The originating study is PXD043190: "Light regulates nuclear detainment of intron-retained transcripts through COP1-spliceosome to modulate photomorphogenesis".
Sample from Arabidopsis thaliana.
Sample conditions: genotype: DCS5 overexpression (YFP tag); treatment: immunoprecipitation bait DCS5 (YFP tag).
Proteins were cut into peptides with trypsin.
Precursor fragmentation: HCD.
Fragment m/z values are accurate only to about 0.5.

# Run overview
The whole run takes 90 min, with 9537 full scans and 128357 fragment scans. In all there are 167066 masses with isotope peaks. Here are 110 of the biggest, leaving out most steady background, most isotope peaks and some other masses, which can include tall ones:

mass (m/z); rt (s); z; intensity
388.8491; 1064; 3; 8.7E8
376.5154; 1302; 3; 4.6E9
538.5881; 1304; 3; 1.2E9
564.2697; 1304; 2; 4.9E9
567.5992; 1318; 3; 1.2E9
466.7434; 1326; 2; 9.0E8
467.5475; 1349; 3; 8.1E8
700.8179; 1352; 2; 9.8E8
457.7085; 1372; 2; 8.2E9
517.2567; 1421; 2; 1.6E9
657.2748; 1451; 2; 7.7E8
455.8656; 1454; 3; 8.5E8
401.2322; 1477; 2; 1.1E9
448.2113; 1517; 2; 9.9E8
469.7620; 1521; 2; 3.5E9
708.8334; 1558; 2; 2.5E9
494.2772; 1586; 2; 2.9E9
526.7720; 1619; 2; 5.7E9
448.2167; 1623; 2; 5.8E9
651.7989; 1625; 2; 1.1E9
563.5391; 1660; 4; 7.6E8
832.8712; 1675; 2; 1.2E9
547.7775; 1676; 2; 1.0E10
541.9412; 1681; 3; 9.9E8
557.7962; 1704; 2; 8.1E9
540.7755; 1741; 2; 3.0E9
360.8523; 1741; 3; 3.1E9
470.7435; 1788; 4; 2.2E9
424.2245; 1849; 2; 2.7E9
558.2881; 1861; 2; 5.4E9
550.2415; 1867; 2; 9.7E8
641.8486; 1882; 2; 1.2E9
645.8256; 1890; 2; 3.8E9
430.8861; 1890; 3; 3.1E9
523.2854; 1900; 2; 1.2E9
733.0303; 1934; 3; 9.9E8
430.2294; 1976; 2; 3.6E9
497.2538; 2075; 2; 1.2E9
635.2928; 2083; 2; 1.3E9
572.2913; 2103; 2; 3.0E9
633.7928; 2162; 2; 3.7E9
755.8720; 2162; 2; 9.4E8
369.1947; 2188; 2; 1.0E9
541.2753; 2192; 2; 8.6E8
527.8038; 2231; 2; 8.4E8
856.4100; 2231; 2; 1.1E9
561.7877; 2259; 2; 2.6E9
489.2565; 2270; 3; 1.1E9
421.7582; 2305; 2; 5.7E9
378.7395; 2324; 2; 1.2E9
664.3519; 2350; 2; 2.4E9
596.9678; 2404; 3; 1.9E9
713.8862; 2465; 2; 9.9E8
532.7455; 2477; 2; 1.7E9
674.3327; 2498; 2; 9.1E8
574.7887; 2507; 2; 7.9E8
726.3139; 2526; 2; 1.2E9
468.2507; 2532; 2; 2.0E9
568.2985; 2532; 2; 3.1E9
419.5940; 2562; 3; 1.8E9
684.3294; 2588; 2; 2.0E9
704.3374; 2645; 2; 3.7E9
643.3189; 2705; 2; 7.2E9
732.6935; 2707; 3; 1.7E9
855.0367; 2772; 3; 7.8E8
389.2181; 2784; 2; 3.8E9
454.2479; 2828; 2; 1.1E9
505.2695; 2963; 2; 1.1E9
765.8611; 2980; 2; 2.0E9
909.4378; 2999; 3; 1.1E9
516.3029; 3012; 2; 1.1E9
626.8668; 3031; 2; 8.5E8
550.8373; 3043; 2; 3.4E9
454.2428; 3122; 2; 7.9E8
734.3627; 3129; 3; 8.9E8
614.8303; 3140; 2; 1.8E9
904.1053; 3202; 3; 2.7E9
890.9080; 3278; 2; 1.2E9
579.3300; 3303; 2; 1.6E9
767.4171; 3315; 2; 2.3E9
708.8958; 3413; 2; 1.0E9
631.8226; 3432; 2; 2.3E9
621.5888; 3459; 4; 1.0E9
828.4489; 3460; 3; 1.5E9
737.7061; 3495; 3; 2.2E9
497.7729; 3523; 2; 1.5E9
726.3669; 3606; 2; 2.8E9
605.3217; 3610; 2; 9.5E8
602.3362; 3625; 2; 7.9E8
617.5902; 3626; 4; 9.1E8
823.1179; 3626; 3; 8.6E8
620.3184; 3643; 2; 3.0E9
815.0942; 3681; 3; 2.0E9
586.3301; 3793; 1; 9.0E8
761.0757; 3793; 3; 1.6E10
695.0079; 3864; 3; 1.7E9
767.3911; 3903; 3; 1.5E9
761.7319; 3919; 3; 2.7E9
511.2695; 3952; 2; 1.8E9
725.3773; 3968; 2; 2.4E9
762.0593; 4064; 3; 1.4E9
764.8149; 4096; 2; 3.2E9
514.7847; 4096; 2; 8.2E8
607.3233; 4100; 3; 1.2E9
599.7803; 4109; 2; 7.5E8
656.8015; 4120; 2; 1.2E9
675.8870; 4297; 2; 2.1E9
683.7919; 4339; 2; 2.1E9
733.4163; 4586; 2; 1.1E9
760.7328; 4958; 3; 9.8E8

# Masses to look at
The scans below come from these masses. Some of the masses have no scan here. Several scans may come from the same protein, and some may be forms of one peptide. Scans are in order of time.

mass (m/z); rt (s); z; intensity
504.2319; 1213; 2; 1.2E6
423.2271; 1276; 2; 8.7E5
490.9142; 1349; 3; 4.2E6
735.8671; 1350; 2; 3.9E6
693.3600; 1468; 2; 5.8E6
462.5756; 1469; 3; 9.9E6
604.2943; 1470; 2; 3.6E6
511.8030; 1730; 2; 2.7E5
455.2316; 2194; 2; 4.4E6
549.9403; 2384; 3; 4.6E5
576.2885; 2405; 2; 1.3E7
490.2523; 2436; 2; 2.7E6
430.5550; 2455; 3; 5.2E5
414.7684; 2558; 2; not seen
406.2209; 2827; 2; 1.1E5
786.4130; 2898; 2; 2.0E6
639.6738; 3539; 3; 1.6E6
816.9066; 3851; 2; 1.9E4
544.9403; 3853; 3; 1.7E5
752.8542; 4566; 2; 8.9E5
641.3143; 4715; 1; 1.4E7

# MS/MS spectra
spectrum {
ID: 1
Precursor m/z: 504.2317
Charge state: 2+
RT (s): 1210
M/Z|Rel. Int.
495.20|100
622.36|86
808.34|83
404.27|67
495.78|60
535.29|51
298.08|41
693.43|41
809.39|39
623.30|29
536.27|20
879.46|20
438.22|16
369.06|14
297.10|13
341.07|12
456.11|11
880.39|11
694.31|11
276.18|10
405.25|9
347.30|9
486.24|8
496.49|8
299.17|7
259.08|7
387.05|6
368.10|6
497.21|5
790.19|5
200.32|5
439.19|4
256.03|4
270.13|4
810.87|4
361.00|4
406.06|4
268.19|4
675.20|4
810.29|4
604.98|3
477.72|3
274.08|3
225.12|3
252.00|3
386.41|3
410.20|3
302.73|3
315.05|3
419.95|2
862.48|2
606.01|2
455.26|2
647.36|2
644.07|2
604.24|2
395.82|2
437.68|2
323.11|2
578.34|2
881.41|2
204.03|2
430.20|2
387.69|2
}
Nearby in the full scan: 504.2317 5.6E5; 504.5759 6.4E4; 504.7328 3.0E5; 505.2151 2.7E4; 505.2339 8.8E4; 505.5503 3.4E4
Ion assignments: y5(2+) = 268.19, y2 = 276.18, b3-H2O = 297.10, b3-NH3 = 298.08, y3 = 347.30, b4-NH3 = 369.06, y4 = 404.27, y4 isotope = 405.25, b5-H2O = 455.26, parent-H2O(2+) = 495.20, y5 = 535.29, y5 isotope = 536.27, b6 = 604.24, y6 = 622.36, y6 isotope = 623.30, y7 = 693.43, y7 isotope = 694.31, y8 = 808.34, y8 isotope = 809.39, y9-NH3 = 862.48, y9 = 879.46, y9 isotope = 880.39
Top hit: QADASMGATR, secure, 99%

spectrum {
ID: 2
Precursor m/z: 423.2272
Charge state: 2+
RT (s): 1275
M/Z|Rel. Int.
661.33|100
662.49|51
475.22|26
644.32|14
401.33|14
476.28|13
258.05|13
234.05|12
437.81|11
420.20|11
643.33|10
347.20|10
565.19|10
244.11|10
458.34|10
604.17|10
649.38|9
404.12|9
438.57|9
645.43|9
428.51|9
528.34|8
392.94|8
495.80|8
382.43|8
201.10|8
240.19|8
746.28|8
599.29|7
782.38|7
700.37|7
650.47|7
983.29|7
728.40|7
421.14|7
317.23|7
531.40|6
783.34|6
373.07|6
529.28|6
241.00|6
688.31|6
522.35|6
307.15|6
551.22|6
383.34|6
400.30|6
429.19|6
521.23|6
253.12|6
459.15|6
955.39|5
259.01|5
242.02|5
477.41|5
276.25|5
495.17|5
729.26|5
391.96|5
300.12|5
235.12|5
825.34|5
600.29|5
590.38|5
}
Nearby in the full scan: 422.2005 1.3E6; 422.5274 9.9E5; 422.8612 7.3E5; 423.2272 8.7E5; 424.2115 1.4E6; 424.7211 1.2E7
Ion assignments: y3-NH3 = 300.12, y3 = 317.23, y4 = 404.12, y5 = 475.22, y6 = 604.17, y7-H2O or a8 = 643.33, y7-NH3 = 644.32, y7 = 661.33, y7 isotope = 662.49
Top hit: AIGEASAAR, secure, 99%

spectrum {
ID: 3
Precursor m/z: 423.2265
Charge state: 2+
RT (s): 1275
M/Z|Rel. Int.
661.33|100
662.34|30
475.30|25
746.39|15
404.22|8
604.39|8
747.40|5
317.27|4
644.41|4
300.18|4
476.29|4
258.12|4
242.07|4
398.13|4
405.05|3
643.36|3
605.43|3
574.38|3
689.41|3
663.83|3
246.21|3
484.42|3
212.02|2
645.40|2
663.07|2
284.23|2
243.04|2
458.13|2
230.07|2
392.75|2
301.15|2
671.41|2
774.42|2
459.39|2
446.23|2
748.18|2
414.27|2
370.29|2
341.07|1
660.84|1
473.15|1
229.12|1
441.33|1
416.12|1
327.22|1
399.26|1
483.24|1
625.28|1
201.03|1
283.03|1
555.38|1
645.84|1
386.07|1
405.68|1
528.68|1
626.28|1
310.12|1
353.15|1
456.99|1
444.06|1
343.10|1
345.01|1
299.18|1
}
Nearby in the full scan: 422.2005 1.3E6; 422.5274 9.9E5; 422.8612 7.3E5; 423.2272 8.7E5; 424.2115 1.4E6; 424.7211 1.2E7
Same precursor as scan 2 and at about the same time. Recurring here: that scan's y3, y4, y5, y6 and y7.
Ion assignments: b3 = 242.07, y2 = 246.21, y3-NH3 = 300.18, y3 = 317.27, y4 = 404.22, y5 = 475.30, y5 isotope = 476.29, y6 = 604.39, y6 isotope = 605.43, y7-NH3 = 644.41, y7-NH3 isotope = 645.40, y7 = 661.33, y7 isotope = 662.34
Top hit: AIGEASAAR, secure, 99%

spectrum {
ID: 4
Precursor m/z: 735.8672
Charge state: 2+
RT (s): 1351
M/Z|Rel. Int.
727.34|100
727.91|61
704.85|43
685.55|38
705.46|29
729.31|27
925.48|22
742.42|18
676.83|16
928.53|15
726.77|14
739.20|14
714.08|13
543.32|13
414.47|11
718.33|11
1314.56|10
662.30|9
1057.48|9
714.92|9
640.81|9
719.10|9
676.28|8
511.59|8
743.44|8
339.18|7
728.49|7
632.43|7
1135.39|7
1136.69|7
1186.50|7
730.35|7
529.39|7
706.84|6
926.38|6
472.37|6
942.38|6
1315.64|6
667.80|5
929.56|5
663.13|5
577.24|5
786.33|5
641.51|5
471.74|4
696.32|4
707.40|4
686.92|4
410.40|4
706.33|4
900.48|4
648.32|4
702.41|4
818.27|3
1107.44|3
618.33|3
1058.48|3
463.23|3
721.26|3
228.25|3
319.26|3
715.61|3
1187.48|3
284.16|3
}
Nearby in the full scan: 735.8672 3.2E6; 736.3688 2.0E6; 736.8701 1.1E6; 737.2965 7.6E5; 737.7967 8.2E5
Ion assignments: y3 = 319.26, b3 = 414.47, b4 = 543.32, b11(2+) = 640.81, b12(2+) = 676.28, y6 = 685.55, parent-H2O(2+) = 727.34, b6 = 729.31, b6 isotope = 730.35, y7 = 742.42, y7 isotope = 743.44, b7 = 786.33, b8-NH3 = 925.48, b8-NH3 isotope = 926.38, y9 = 928.53, y9 isotope = 929.56, b8 = 942.38, y10 = 1057.48, y10 isotope = 1058.48, y11 = 1186.50, y11 isotope = 1187.48, y12 = 1314.56, y12 isotope = 1315.64
Top hit: RQEEGEGRPLQAT, secure, 99%

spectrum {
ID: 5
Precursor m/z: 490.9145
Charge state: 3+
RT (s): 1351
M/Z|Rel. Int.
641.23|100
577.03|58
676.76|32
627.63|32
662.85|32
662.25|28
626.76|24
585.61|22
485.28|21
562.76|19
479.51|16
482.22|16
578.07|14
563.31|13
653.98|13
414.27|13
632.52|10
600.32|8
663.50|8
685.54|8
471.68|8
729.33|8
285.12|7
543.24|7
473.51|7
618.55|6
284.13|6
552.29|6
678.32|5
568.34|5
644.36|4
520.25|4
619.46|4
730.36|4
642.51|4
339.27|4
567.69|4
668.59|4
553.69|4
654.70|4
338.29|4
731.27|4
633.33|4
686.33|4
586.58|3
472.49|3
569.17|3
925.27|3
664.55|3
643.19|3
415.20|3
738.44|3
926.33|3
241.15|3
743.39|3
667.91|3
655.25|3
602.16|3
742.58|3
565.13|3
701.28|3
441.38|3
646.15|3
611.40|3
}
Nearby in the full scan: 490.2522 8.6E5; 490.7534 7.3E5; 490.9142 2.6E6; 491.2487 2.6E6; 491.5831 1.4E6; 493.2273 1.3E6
The same neutral mass as scan 4, in a different charge state and at about the same time. Recurring here: that scan's b3, b4, b6, b11(2+), b12(2+), y6 and y7.
Ion assignments: b2 = 285.12, b3 = 414.27, parent-H2O(3+) = 485.28, b4 = 543.24, b10(2+) = 577.03, b5 = 600.32, b11(2+) = 641.23, b12(2+) = 676.76, y6 = 685.54, b6 = 729.33, b6 isotope = 730.36, y7 = 742.58
Top hit: RQEEGEGRPLQAT, secure, 99%

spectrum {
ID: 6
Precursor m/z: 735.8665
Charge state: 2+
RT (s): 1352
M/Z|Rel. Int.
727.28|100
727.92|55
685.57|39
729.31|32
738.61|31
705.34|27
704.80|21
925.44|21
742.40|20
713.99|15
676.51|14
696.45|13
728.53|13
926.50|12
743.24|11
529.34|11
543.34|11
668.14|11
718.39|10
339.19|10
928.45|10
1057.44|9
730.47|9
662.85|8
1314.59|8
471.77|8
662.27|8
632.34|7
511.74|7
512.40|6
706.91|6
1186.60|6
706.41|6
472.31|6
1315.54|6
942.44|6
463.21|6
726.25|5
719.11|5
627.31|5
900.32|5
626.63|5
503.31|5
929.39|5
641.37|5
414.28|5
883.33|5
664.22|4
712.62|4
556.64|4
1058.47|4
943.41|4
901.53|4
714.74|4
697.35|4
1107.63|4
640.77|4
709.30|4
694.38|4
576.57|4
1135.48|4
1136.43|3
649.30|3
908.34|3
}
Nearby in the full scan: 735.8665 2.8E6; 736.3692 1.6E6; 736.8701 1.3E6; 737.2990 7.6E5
Same precursor as scan 4 and at about the same time. The peaks in common include scan 4's b8, b12(2+), y6, y7, y9, y10, y11 and y12.
Ion assignments: b8(2+) = 471.77, y5 = 529.34, b4 = 543.34, b12(2+) = 676.51, y6 = 685.57, parent-H2O(2+) = 727.28, b6 = 729.31, b6 isotope = 730.47, y7 = 742.40, y7 isotope = 743.24, b8-NH3 = 925.44, b8-NH3 isotope = 926.50, y9 = 928.45, y9 isotope = 929.39, b8 = 942.44, b8 isotope = 943.41, y10 = 1057.44, y10 isotope = 1058.47, b10-NH3 = 1135.48, y11 = 1186.60, y12 = 1314.59, y12 isotope = 1315.54
Top hit: RQEEGEGRPLQAT, secure, 99%

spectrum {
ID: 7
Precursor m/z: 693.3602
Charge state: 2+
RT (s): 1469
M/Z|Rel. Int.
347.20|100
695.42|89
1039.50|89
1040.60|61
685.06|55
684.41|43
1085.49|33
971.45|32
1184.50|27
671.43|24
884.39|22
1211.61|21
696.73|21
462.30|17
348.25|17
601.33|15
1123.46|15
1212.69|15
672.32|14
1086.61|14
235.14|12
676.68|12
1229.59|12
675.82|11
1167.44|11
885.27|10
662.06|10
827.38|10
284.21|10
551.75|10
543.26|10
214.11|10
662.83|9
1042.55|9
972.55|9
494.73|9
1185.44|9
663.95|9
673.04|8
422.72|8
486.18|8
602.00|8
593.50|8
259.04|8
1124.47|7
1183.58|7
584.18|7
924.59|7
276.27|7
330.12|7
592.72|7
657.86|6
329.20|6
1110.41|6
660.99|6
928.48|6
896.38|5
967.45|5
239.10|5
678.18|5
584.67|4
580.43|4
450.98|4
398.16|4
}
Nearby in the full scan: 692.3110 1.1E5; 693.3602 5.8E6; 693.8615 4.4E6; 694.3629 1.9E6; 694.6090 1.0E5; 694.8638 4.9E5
Ion assignments: y2-NH3 = 259.04, y2 = 276.27, b3 = 284.21, y3-H2O = 329.20, y3-NH3 = 330.12, y3 = 347.20, b4 = 398.16, y7(2+) = 422.72, y4 = 462.30, y9(2+) = 494.73, y10(2+) = 551.75, y11(2+) = 601.33, y12(2+) = 657.86, parent-H2O(2+) = 684.41, y7-NH3 = 827.38, y8-NH3 = 884.39, y8-NH3 isotope = 885.27, b9 = 924.59, y9-NH3 = 971.45, y9-NH3 isotope = 972.55, b10 = 1039.50, b10 isotope = 1040.60, y10-NH3 = 1085.49, y10-NH3 isotope = 1086.61, b11 = 1110.41, y11-NH3 = 1184.50, y11-NH3 isotope = 1185.44, b12 = 1211.61, b12 isotope = 1212.69
Top hit: AIVNSGPREDATR, secure, 99%

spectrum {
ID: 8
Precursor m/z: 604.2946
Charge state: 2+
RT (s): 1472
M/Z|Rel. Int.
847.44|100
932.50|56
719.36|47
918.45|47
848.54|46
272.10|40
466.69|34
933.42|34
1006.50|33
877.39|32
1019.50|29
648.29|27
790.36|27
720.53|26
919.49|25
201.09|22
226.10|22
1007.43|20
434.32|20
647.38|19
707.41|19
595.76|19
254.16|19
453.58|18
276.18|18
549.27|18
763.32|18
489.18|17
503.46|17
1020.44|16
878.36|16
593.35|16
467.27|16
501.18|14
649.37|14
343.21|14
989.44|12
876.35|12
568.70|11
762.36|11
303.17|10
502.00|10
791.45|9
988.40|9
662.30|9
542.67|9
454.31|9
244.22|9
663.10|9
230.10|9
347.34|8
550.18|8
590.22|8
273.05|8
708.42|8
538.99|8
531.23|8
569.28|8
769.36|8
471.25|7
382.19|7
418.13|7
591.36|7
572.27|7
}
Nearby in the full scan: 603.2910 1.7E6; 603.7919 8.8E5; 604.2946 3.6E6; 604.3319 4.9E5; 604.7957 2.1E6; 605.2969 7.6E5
Ion assignments: b3-H2O = 272.10, y2 = 276.18, b4-H2O = 343.21, y3 = 347.34, b5 = 418.13, y4 = 434.32, b6-H2O = 471.25, b6 = 489.18, y5-H2O = 531.23, y5 = 549.27, y5 isotope = 550.18, y6 = 662.30, y7 = 719.36, y7 isotope = 720.53, y8 = 790.36, y8 isotope = 791.45, y9 = 847.44, y9 isotope = 848.54, y10 = 918.45, y10 isotope = 919.49, b11 = 932.50, b11 isotope = 933.42, y11 = 1019.50, y11 isotope = 1020.44
Top hit: STTAGAGIDSAEK, secure, 99%

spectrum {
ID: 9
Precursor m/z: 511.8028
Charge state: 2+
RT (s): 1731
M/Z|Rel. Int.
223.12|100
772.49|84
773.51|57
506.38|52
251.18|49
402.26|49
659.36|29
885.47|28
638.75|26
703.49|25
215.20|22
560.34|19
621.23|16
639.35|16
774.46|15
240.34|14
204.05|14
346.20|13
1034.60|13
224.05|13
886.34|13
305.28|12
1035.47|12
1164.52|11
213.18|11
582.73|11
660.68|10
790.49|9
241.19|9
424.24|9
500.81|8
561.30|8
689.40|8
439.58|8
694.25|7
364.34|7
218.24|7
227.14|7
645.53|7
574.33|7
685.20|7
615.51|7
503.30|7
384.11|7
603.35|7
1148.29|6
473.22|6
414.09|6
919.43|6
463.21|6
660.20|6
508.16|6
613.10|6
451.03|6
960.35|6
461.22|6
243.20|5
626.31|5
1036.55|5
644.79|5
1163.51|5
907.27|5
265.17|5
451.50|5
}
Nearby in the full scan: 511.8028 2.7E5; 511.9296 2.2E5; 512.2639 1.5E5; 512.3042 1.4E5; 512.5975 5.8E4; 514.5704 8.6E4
Ion assignments: y2 = 218.24, a2 = 223.12, b2 = 251.18, y3 = 305.28, b3-H2O = 346.20, b3 = 364.34, y4 = 402.26, b4 = 463.21, y5 = 473.22, y6 = 560.34, y6 isotope = 561.30, b6-H2O = 603.35, y7 = 659.36, y7 isotope = 660.20, y8 = 772.49, y9 = 885.47, y9 isotope = 886.34
Top hit: HIIVSAPSAK, secure, 99%

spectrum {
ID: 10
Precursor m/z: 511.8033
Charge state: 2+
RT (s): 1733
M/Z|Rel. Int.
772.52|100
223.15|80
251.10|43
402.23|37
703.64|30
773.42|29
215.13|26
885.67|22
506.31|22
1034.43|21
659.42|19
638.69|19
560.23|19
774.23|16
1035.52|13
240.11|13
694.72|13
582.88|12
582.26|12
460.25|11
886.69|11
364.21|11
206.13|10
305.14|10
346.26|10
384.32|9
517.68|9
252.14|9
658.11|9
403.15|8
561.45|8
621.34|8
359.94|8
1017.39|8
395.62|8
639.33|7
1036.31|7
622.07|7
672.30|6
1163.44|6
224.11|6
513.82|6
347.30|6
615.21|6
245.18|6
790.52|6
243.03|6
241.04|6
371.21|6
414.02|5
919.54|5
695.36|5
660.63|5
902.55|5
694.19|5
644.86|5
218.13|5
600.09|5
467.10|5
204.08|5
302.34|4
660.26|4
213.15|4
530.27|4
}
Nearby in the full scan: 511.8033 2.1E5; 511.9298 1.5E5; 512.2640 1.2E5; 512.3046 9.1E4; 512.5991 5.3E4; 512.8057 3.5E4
Same precursor as scan 9 and at about the same time. The peaks in common include scan 9's b3, y2, y3, y4, y6, y7, y8 and y9.
Ion assignments: y2 = 218.13, a2 = 223.15, b2 = 251.10, y3 = 305.14, b3-H2O = 346.26, b7(2+) = 359.94, b3 = 364.21, y4 = 402.23, y4 isotope = 403.15, y6 = 560.23, b6 = 621.34, y7 = 659.42, y7 isotope = 660.26, y8 = 772.52, y8 isotope = 773.42, y9 = 885.67, y9 isotope = 886.69
Top hit: HIIVSAPSAK, secure, 99%

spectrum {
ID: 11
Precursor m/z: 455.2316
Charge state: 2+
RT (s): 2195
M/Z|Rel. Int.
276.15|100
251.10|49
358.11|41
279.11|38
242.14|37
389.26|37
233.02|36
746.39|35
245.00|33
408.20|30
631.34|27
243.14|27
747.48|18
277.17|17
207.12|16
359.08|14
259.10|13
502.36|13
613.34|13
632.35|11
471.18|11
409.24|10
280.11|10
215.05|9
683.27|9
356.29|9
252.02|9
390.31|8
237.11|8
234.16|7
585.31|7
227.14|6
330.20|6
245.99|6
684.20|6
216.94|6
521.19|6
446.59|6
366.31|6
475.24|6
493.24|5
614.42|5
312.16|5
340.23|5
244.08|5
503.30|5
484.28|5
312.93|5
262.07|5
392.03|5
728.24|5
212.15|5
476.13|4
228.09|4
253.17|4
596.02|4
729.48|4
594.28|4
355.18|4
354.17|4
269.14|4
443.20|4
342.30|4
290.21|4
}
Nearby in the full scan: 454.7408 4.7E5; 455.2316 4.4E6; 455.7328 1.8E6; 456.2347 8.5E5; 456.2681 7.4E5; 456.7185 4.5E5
Ion assignments: a2 = 251.10, y2-NH3 = 259.10, y2 = 276.15, b2 = 279.11, y3 = 389.26, y3 isotope = 390.31, b3 = 408.20, b3 isotope = 409.24, y4-H2O = 484.28, a4 = 493.24, y4 = 502.36, b4 = 521.19, y5-H2O = 613.34, y5 = 631.34, y5 isotope = 632.35, y6 = 746.39, y6 isotope = 747.48
Top hit: YDELLEK, probable, 95%

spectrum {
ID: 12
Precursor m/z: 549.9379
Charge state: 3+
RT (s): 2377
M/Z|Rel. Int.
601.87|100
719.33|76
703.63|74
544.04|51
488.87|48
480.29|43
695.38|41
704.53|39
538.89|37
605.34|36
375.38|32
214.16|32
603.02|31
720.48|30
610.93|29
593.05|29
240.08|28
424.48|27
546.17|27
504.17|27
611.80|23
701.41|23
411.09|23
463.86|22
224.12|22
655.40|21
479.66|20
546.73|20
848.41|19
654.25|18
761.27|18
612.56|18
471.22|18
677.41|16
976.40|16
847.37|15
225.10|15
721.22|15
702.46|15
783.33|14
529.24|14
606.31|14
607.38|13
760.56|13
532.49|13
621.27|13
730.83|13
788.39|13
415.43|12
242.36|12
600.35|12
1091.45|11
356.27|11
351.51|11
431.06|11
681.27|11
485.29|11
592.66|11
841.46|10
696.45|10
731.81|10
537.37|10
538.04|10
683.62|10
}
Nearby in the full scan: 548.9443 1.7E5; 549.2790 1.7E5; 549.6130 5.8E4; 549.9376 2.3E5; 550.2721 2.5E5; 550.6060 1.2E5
Ion assignments: a2 = 214.16, b2-H2O = 224.12, y3 = 375.38, y7(2+) = 424.48, y8(2+) = 488.87, y4 = 504.17, parent-H2O(3+) = 544.04, y9(2+) = 546.17, y5 = 605.34, y5 isotope = 606.31, y10(2+) = 610.93, b5-H2O = 654.25, b11(2+) = 681.27, y11(2+) = 703.63, y6 = 719.33, y6 isotope = 720.48, y12(2+) = 760.56, y7 = 847.37, y8 = 976.40, y9 = 1091.45
Top hit: QLWEDEKNTESLR, secure, 99%

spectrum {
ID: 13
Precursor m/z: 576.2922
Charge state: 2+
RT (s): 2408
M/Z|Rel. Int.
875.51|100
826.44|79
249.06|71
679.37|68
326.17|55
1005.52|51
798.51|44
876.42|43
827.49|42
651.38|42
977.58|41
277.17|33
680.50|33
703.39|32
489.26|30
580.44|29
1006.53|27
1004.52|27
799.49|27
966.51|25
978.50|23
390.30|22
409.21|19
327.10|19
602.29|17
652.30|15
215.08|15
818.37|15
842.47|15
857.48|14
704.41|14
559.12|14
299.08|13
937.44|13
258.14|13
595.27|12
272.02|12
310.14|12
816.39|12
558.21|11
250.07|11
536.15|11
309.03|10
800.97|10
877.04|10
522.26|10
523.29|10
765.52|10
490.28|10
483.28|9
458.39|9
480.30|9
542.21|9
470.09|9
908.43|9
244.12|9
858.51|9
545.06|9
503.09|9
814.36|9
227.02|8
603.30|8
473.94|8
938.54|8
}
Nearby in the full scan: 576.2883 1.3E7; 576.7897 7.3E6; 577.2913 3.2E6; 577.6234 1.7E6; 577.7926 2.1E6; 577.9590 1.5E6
Ion assignments: none made
Top hit: unknown

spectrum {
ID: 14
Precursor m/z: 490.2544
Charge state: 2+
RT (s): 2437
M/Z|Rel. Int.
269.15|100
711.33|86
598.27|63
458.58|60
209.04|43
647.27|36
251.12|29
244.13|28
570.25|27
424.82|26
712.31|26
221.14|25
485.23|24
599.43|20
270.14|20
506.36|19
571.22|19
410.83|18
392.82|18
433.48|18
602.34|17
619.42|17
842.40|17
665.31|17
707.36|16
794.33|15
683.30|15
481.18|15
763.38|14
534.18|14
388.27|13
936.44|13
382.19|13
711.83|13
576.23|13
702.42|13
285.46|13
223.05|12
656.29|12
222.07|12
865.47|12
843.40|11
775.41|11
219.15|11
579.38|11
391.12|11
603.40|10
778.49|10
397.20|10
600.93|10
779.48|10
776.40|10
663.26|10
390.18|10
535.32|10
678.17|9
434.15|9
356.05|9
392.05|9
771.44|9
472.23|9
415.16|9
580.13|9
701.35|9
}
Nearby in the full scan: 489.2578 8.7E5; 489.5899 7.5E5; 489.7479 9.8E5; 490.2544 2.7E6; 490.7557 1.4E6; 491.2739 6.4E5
Ion assignments: b2 = 209.04, y2-H2O = 251.12, y2 = 269.15, b3 = 356.05, y3 = 382.19, parent-H2O(2+) = 481.18, b4 = 485.23, b5 = 598.27, b5 isotope = 599.43, b6 = 711.33, y6 = 771.44, y7 = 842.40, y7 isotope = 843.40
Top hit: HAM[Oxidation]EIIHL, secure, 99%

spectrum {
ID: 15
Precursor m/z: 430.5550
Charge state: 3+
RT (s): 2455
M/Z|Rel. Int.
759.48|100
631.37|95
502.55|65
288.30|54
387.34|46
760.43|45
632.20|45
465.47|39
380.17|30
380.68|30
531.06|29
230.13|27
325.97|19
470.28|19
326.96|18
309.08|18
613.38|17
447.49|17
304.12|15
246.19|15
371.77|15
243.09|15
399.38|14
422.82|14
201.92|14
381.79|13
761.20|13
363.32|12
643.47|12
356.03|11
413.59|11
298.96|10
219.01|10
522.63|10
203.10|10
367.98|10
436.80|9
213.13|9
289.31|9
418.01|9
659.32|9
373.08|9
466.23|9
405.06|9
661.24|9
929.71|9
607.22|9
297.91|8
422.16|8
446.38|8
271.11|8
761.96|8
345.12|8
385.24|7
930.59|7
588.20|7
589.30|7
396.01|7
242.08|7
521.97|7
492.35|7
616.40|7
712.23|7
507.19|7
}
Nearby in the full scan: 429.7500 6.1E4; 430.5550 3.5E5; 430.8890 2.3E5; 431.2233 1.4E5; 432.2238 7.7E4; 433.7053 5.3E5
Ion assignments: b2-NH3 = 213.13, b2 = 230.13, y2 = 288.30, y6(2+) = 380.17, y3 = 387.34, y7(2+) = 436.80, y8(2+) = 465.47, y9-H2O(2+) = 521.97, y9(2+) = 531.06, y5 = 631.37, y5 isotope = 632.20, b6 = 659.32, y6 = 759.48, y6 isotope = 760.43, y8 = 929.71
Top hit: NDMGIKEDVLR, secure, 99%

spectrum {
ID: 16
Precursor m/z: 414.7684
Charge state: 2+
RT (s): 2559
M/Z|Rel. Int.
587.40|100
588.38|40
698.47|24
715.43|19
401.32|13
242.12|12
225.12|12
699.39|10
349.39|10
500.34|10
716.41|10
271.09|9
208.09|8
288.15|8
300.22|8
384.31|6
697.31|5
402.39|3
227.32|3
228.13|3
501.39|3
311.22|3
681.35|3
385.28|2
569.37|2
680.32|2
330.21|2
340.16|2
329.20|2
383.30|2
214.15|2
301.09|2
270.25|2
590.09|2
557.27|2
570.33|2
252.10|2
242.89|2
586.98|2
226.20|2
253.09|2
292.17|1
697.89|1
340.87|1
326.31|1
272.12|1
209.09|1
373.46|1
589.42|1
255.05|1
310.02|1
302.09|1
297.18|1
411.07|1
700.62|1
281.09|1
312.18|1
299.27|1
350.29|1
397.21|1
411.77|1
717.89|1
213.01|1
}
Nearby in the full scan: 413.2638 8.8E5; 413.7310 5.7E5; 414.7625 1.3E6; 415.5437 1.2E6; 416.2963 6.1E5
Ion assignments: a2 = 214.15, b2-NH3 = 225.12, b2 = 242.12, y2-NH3 = 271.09, y2 = 288.15, b3-H2O = 311.22, b3 = 329.20, y6-H2O(2+) = 349.39, y3-H2O = 383.30, y3-NH3 = 384.31, y3 = 401.32, y3 isotope = 402.39, y4 = 500.34, y4 isotope = 501.39, y5-H2O = 569.37, y5 = 587.40, y5 isotope = 588.38, y6-NH3 = 698.47, y6-NH3 isotope = 699.39, y6 = 715.43, y6 isotope = 716.41
Top hit: LQSVLLR, secure, 99%

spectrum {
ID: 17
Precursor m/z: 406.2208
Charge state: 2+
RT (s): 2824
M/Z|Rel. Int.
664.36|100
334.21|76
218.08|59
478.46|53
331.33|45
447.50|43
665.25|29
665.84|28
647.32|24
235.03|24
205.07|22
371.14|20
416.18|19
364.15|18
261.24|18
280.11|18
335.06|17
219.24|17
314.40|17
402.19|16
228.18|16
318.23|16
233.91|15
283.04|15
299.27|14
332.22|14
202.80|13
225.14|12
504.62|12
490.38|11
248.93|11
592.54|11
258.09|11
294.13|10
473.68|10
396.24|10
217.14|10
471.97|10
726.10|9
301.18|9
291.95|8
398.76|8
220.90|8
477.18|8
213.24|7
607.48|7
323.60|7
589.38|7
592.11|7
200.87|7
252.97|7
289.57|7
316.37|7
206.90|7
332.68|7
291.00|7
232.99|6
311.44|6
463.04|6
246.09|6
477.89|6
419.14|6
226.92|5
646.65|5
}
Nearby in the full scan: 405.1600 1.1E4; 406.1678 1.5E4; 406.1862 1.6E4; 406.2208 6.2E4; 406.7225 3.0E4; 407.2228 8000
Ion assignments: b2 = 205.07, y2 = 218.08, y3 = 331.33, y6(2+) = 332.68, b3 = 334.21, y4 = 478.46, y5-H2O = 589.38, y5 = 607.48, b6-H2O or y6-NH3 = 647.32, y6 = 664.36
Top hit: FGEFLAK, secure, 99%

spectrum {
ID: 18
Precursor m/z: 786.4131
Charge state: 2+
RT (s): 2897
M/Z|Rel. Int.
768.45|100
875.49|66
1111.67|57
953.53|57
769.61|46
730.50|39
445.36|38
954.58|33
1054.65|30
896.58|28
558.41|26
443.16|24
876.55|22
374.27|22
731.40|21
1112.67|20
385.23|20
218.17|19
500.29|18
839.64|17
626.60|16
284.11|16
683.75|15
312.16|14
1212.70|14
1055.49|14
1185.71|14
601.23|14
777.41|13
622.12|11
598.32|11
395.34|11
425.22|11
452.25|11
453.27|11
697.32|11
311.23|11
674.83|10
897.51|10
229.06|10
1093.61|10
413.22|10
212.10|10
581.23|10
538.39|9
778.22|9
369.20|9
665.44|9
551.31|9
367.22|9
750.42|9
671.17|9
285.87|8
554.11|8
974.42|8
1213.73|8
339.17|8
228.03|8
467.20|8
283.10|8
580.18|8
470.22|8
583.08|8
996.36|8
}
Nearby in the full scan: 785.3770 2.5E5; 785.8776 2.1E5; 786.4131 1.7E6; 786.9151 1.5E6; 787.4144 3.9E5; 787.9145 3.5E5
Ion assignments: y2 = 218.17, b3-H2O = 228.03, y4 = 374.27, b6-H2O = 443.16, y5 = 445.36, b7-H2O = 500.29, y6 = 558.41, b8-H2O = 601.23, y8-H2O = 750.42, y8 = 768.45, y8 isotope = 769.61, parent-H2O(2+) = 777.41, y9 = 839.64, y10 = 896.58, y10 isotope = 897.51, y11 = 953.53, y11 isotope = 954.58, b13-H2O = 996.36, y12 = 1054.65, y12 isotope = 1055.49, y13-H2O = 1093.61, y13 = 1111.67, y13 isotope = 1112.67, y14 = 1212.70, y14 isotope = 1213.73
Top hit: GMGGGTGTGGAPIIAGVAK, secure, 99%

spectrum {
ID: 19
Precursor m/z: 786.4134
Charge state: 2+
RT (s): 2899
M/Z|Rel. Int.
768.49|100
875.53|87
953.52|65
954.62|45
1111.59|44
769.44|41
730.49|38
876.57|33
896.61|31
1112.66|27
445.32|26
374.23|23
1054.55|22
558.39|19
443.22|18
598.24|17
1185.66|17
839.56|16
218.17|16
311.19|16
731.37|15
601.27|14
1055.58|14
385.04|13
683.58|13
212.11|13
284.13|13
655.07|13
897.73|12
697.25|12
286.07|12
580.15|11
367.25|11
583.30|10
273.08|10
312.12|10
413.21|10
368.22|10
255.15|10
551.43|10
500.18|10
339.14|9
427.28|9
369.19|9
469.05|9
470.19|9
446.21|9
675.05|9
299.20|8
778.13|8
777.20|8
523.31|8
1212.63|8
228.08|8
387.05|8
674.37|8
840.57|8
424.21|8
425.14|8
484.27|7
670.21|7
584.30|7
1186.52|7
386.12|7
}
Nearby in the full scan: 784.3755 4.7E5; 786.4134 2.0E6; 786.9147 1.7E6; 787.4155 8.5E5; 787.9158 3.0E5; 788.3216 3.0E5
Same precursor as scan 18 and at about the same time. The peaks in common include that scan's y6, y8, y9, y10, y11, y12, y13 and y14.
Ion assignments: y2 = 218.17, b3-H2O = 228.08, y3-H2O = 299.20, y4 = 374.23, y5-H2O = 427.28, b6-H2O = 443.22, y5 = 445.32, y5 isotope = 446.21, b7-H2O = 500.18, y6 = 558.39, b8-H2O = 601.27, y8 = 768.49, y8 isotope = 769.44, y9 = 839.56, y9 isotope = 840.57, y10 = 896.61, y10 isotope = 897.73, y11 = 953.52, y11 isotope = 954.62, y12 = 1054.55, y12 isotope = 1055.58, y13 = 1111.59, y13 isotope = 1112.66, y14 = 1212.63
Top hit: GMGGGTGTGGAPIIAGVAK, secure, 99%

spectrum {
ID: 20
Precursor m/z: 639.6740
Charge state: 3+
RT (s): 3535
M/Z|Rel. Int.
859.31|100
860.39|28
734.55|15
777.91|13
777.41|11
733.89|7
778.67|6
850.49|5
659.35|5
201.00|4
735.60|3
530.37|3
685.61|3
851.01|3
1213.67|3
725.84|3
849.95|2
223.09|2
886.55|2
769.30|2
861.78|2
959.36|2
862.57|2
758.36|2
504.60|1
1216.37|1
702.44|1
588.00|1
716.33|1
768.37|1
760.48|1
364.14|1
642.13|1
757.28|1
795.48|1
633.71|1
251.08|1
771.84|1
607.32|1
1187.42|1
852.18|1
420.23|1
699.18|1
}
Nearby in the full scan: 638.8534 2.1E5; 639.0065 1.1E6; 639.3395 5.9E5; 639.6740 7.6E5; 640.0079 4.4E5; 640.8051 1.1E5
Ion assignments: y4 = 530.37, y5 = 659.35, y12(2+) = 733.89, y13(2+) = 777.91, y14-H2O(2+) = 849.95, y14(2+) = 859.31, y7 = 886.55, y10 = 1213.67
Top hit: SIYSPRPTEQVEELLR, secure, 99%

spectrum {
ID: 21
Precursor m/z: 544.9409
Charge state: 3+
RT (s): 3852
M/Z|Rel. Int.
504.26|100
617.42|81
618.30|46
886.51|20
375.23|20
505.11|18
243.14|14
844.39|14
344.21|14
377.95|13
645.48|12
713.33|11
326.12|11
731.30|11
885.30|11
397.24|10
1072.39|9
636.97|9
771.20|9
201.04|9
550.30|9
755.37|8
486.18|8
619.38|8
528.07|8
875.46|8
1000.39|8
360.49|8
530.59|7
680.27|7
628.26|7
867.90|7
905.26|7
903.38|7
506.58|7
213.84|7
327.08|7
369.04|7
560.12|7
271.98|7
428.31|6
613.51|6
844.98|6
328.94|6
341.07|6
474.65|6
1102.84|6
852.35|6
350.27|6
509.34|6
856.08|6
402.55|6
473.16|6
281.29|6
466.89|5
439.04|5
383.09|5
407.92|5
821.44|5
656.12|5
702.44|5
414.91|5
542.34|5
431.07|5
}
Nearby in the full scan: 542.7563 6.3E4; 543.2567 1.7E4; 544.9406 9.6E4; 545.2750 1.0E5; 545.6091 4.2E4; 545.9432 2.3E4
Ion assignments: b3-H2O = 326.12, b3 = 344.21, y3 = 375.23, b4 = 473.16, y4 = 504.26, y4 isotope = 505.11, y5 = 617.42, y12(2+) = 645.48, y6-NH3 = 713.33, y7 = 844.39, b9-H2O = 885.30, b9 = 903.38
Top hit: ETIEGDGSNLLESLR, secure, 99%

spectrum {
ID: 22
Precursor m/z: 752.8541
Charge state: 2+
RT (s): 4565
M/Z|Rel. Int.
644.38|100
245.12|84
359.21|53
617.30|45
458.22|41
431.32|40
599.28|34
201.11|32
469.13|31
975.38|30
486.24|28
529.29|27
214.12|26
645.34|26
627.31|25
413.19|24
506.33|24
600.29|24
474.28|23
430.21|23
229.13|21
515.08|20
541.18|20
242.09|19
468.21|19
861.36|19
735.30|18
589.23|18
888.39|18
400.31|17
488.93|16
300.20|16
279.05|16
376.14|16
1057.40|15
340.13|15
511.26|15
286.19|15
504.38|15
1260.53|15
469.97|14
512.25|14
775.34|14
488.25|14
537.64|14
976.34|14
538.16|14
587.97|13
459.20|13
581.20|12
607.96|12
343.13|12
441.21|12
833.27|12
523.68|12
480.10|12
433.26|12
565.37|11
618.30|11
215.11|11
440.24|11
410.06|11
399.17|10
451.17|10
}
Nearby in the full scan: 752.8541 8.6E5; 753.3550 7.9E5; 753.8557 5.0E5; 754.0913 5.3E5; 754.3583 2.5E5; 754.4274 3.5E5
Ion assignments: a2 = 214.12, b2 = 242.09, y2 = 245.12, b3-NH3 = 340.13, y4 = 431.32, a4 = 458.22, b4-H2O = 468.21, b4-NH3 = 469.13, b4 = 486.24, a5 = 589.23, b5-H2O = 599.28, b5 = 617.30, b5 isotope = 618.30, y6-NH3 = 627.31, y6 = 644.38, y6 isotope = 645.34, b7 = 861.36, y8 = 888.39, b8 = 975.38, b8 isotope = 976.34, b9-NH3 = 1057.40, b11 = 1260.53
Top hit: QIDEMPM[Oxidation]NVADLI, secure, 99%

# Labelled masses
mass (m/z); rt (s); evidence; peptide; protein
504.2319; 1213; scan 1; QADASMGATR; FTSZ2-2
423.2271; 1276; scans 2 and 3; AIGEASAAR; SEC15B
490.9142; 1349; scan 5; RQEEGEGRPLQAT; FTSZ2-2
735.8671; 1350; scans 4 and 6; RQEEGEGRPLQAT; FTSZ2-2
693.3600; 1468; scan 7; AIVNSGPREDATR; RPS5B (or a close relative)
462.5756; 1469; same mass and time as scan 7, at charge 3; AIVNSGPREDATR; RPS5B (or a close relative)
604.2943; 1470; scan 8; STTAGAGIDSAEK; SEC15B
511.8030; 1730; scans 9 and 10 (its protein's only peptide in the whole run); HIIVSAPSAK; LOG1 (rests on one peptide)
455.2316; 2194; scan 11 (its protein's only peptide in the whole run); YDELLEK; CYP705A27 (rests on one peptide)
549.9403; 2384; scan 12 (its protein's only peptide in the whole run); QLWEDEKNTESLR; RPP2B (rests on one peptide)
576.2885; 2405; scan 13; unknown; -
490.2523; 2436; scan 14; HAM[Oxidation]EIIHL; RPS5B (or a close relative)
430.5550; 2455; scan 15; NDMGIKEDVLR; EIF4A3
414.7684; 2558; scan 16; LQSVLLR; T26I12.40
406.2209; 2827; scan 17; FGEFLAK; T26I12.40
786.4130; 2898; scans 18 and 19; GMGGGTGTGGAPIIAGVAK; FTSZ2-2
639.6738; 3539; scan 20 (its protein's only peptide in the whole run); SIYSPRPTEQVEELLR; RNR1 (rests on one peptide)
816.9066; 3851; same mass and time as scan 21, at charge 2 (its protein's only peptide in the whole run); ETIEGDGSNLLESLR; Elongation factor-like 1 (A0A654F9U8) (rests on one peptide)
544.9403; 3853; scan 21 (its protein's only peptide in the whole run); ETIEGDGSNLLESLR; Elongation factor-like 1 (A0A654F9U8) (rests on one peptide)
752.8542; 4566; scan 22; QIDEMPM[Oxidation]NVADLI; EIF4A3
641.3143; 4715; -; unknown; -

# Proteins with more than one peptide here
- Scans 1, 4, 5, 6, 18 and 19: 3 peptides of Cell division protein FtsZ homolog 2-2, chloroplastic (FTSZ2-2, Q9LXJ0). These scans cover residues 209-227 and 422-444 of its 473 residues.
- Scans 2, 3 and 8: 2 peptides of Exocyst complex component SEC15B (SEC15B, F4JHH5). These scans cover residues 12-24 and 227-235 of its 787 residues.
- Scans 7 and 14: 2 peptides of Small ribosomal subunit protein uS7y (RPS5B, P51427). These scans cover residues 98-105 and 118-130 of its 207 residues. Each could also come from a close relative.
- Scans 15 and 22: 2 peptides of Eukaryotic initiation factor 4A-III homolog (EIF4A3, Q94A52). These scans cover residues 38-48 and 396-408 of its 408 residues.
- Scans 16 and 17: 2 peptides of Uncharacterized protein T26I12.40 (T26I12.40, Q9M3D3). These scans cover residues 68-74 and 1417-1423 of its 2149 residues.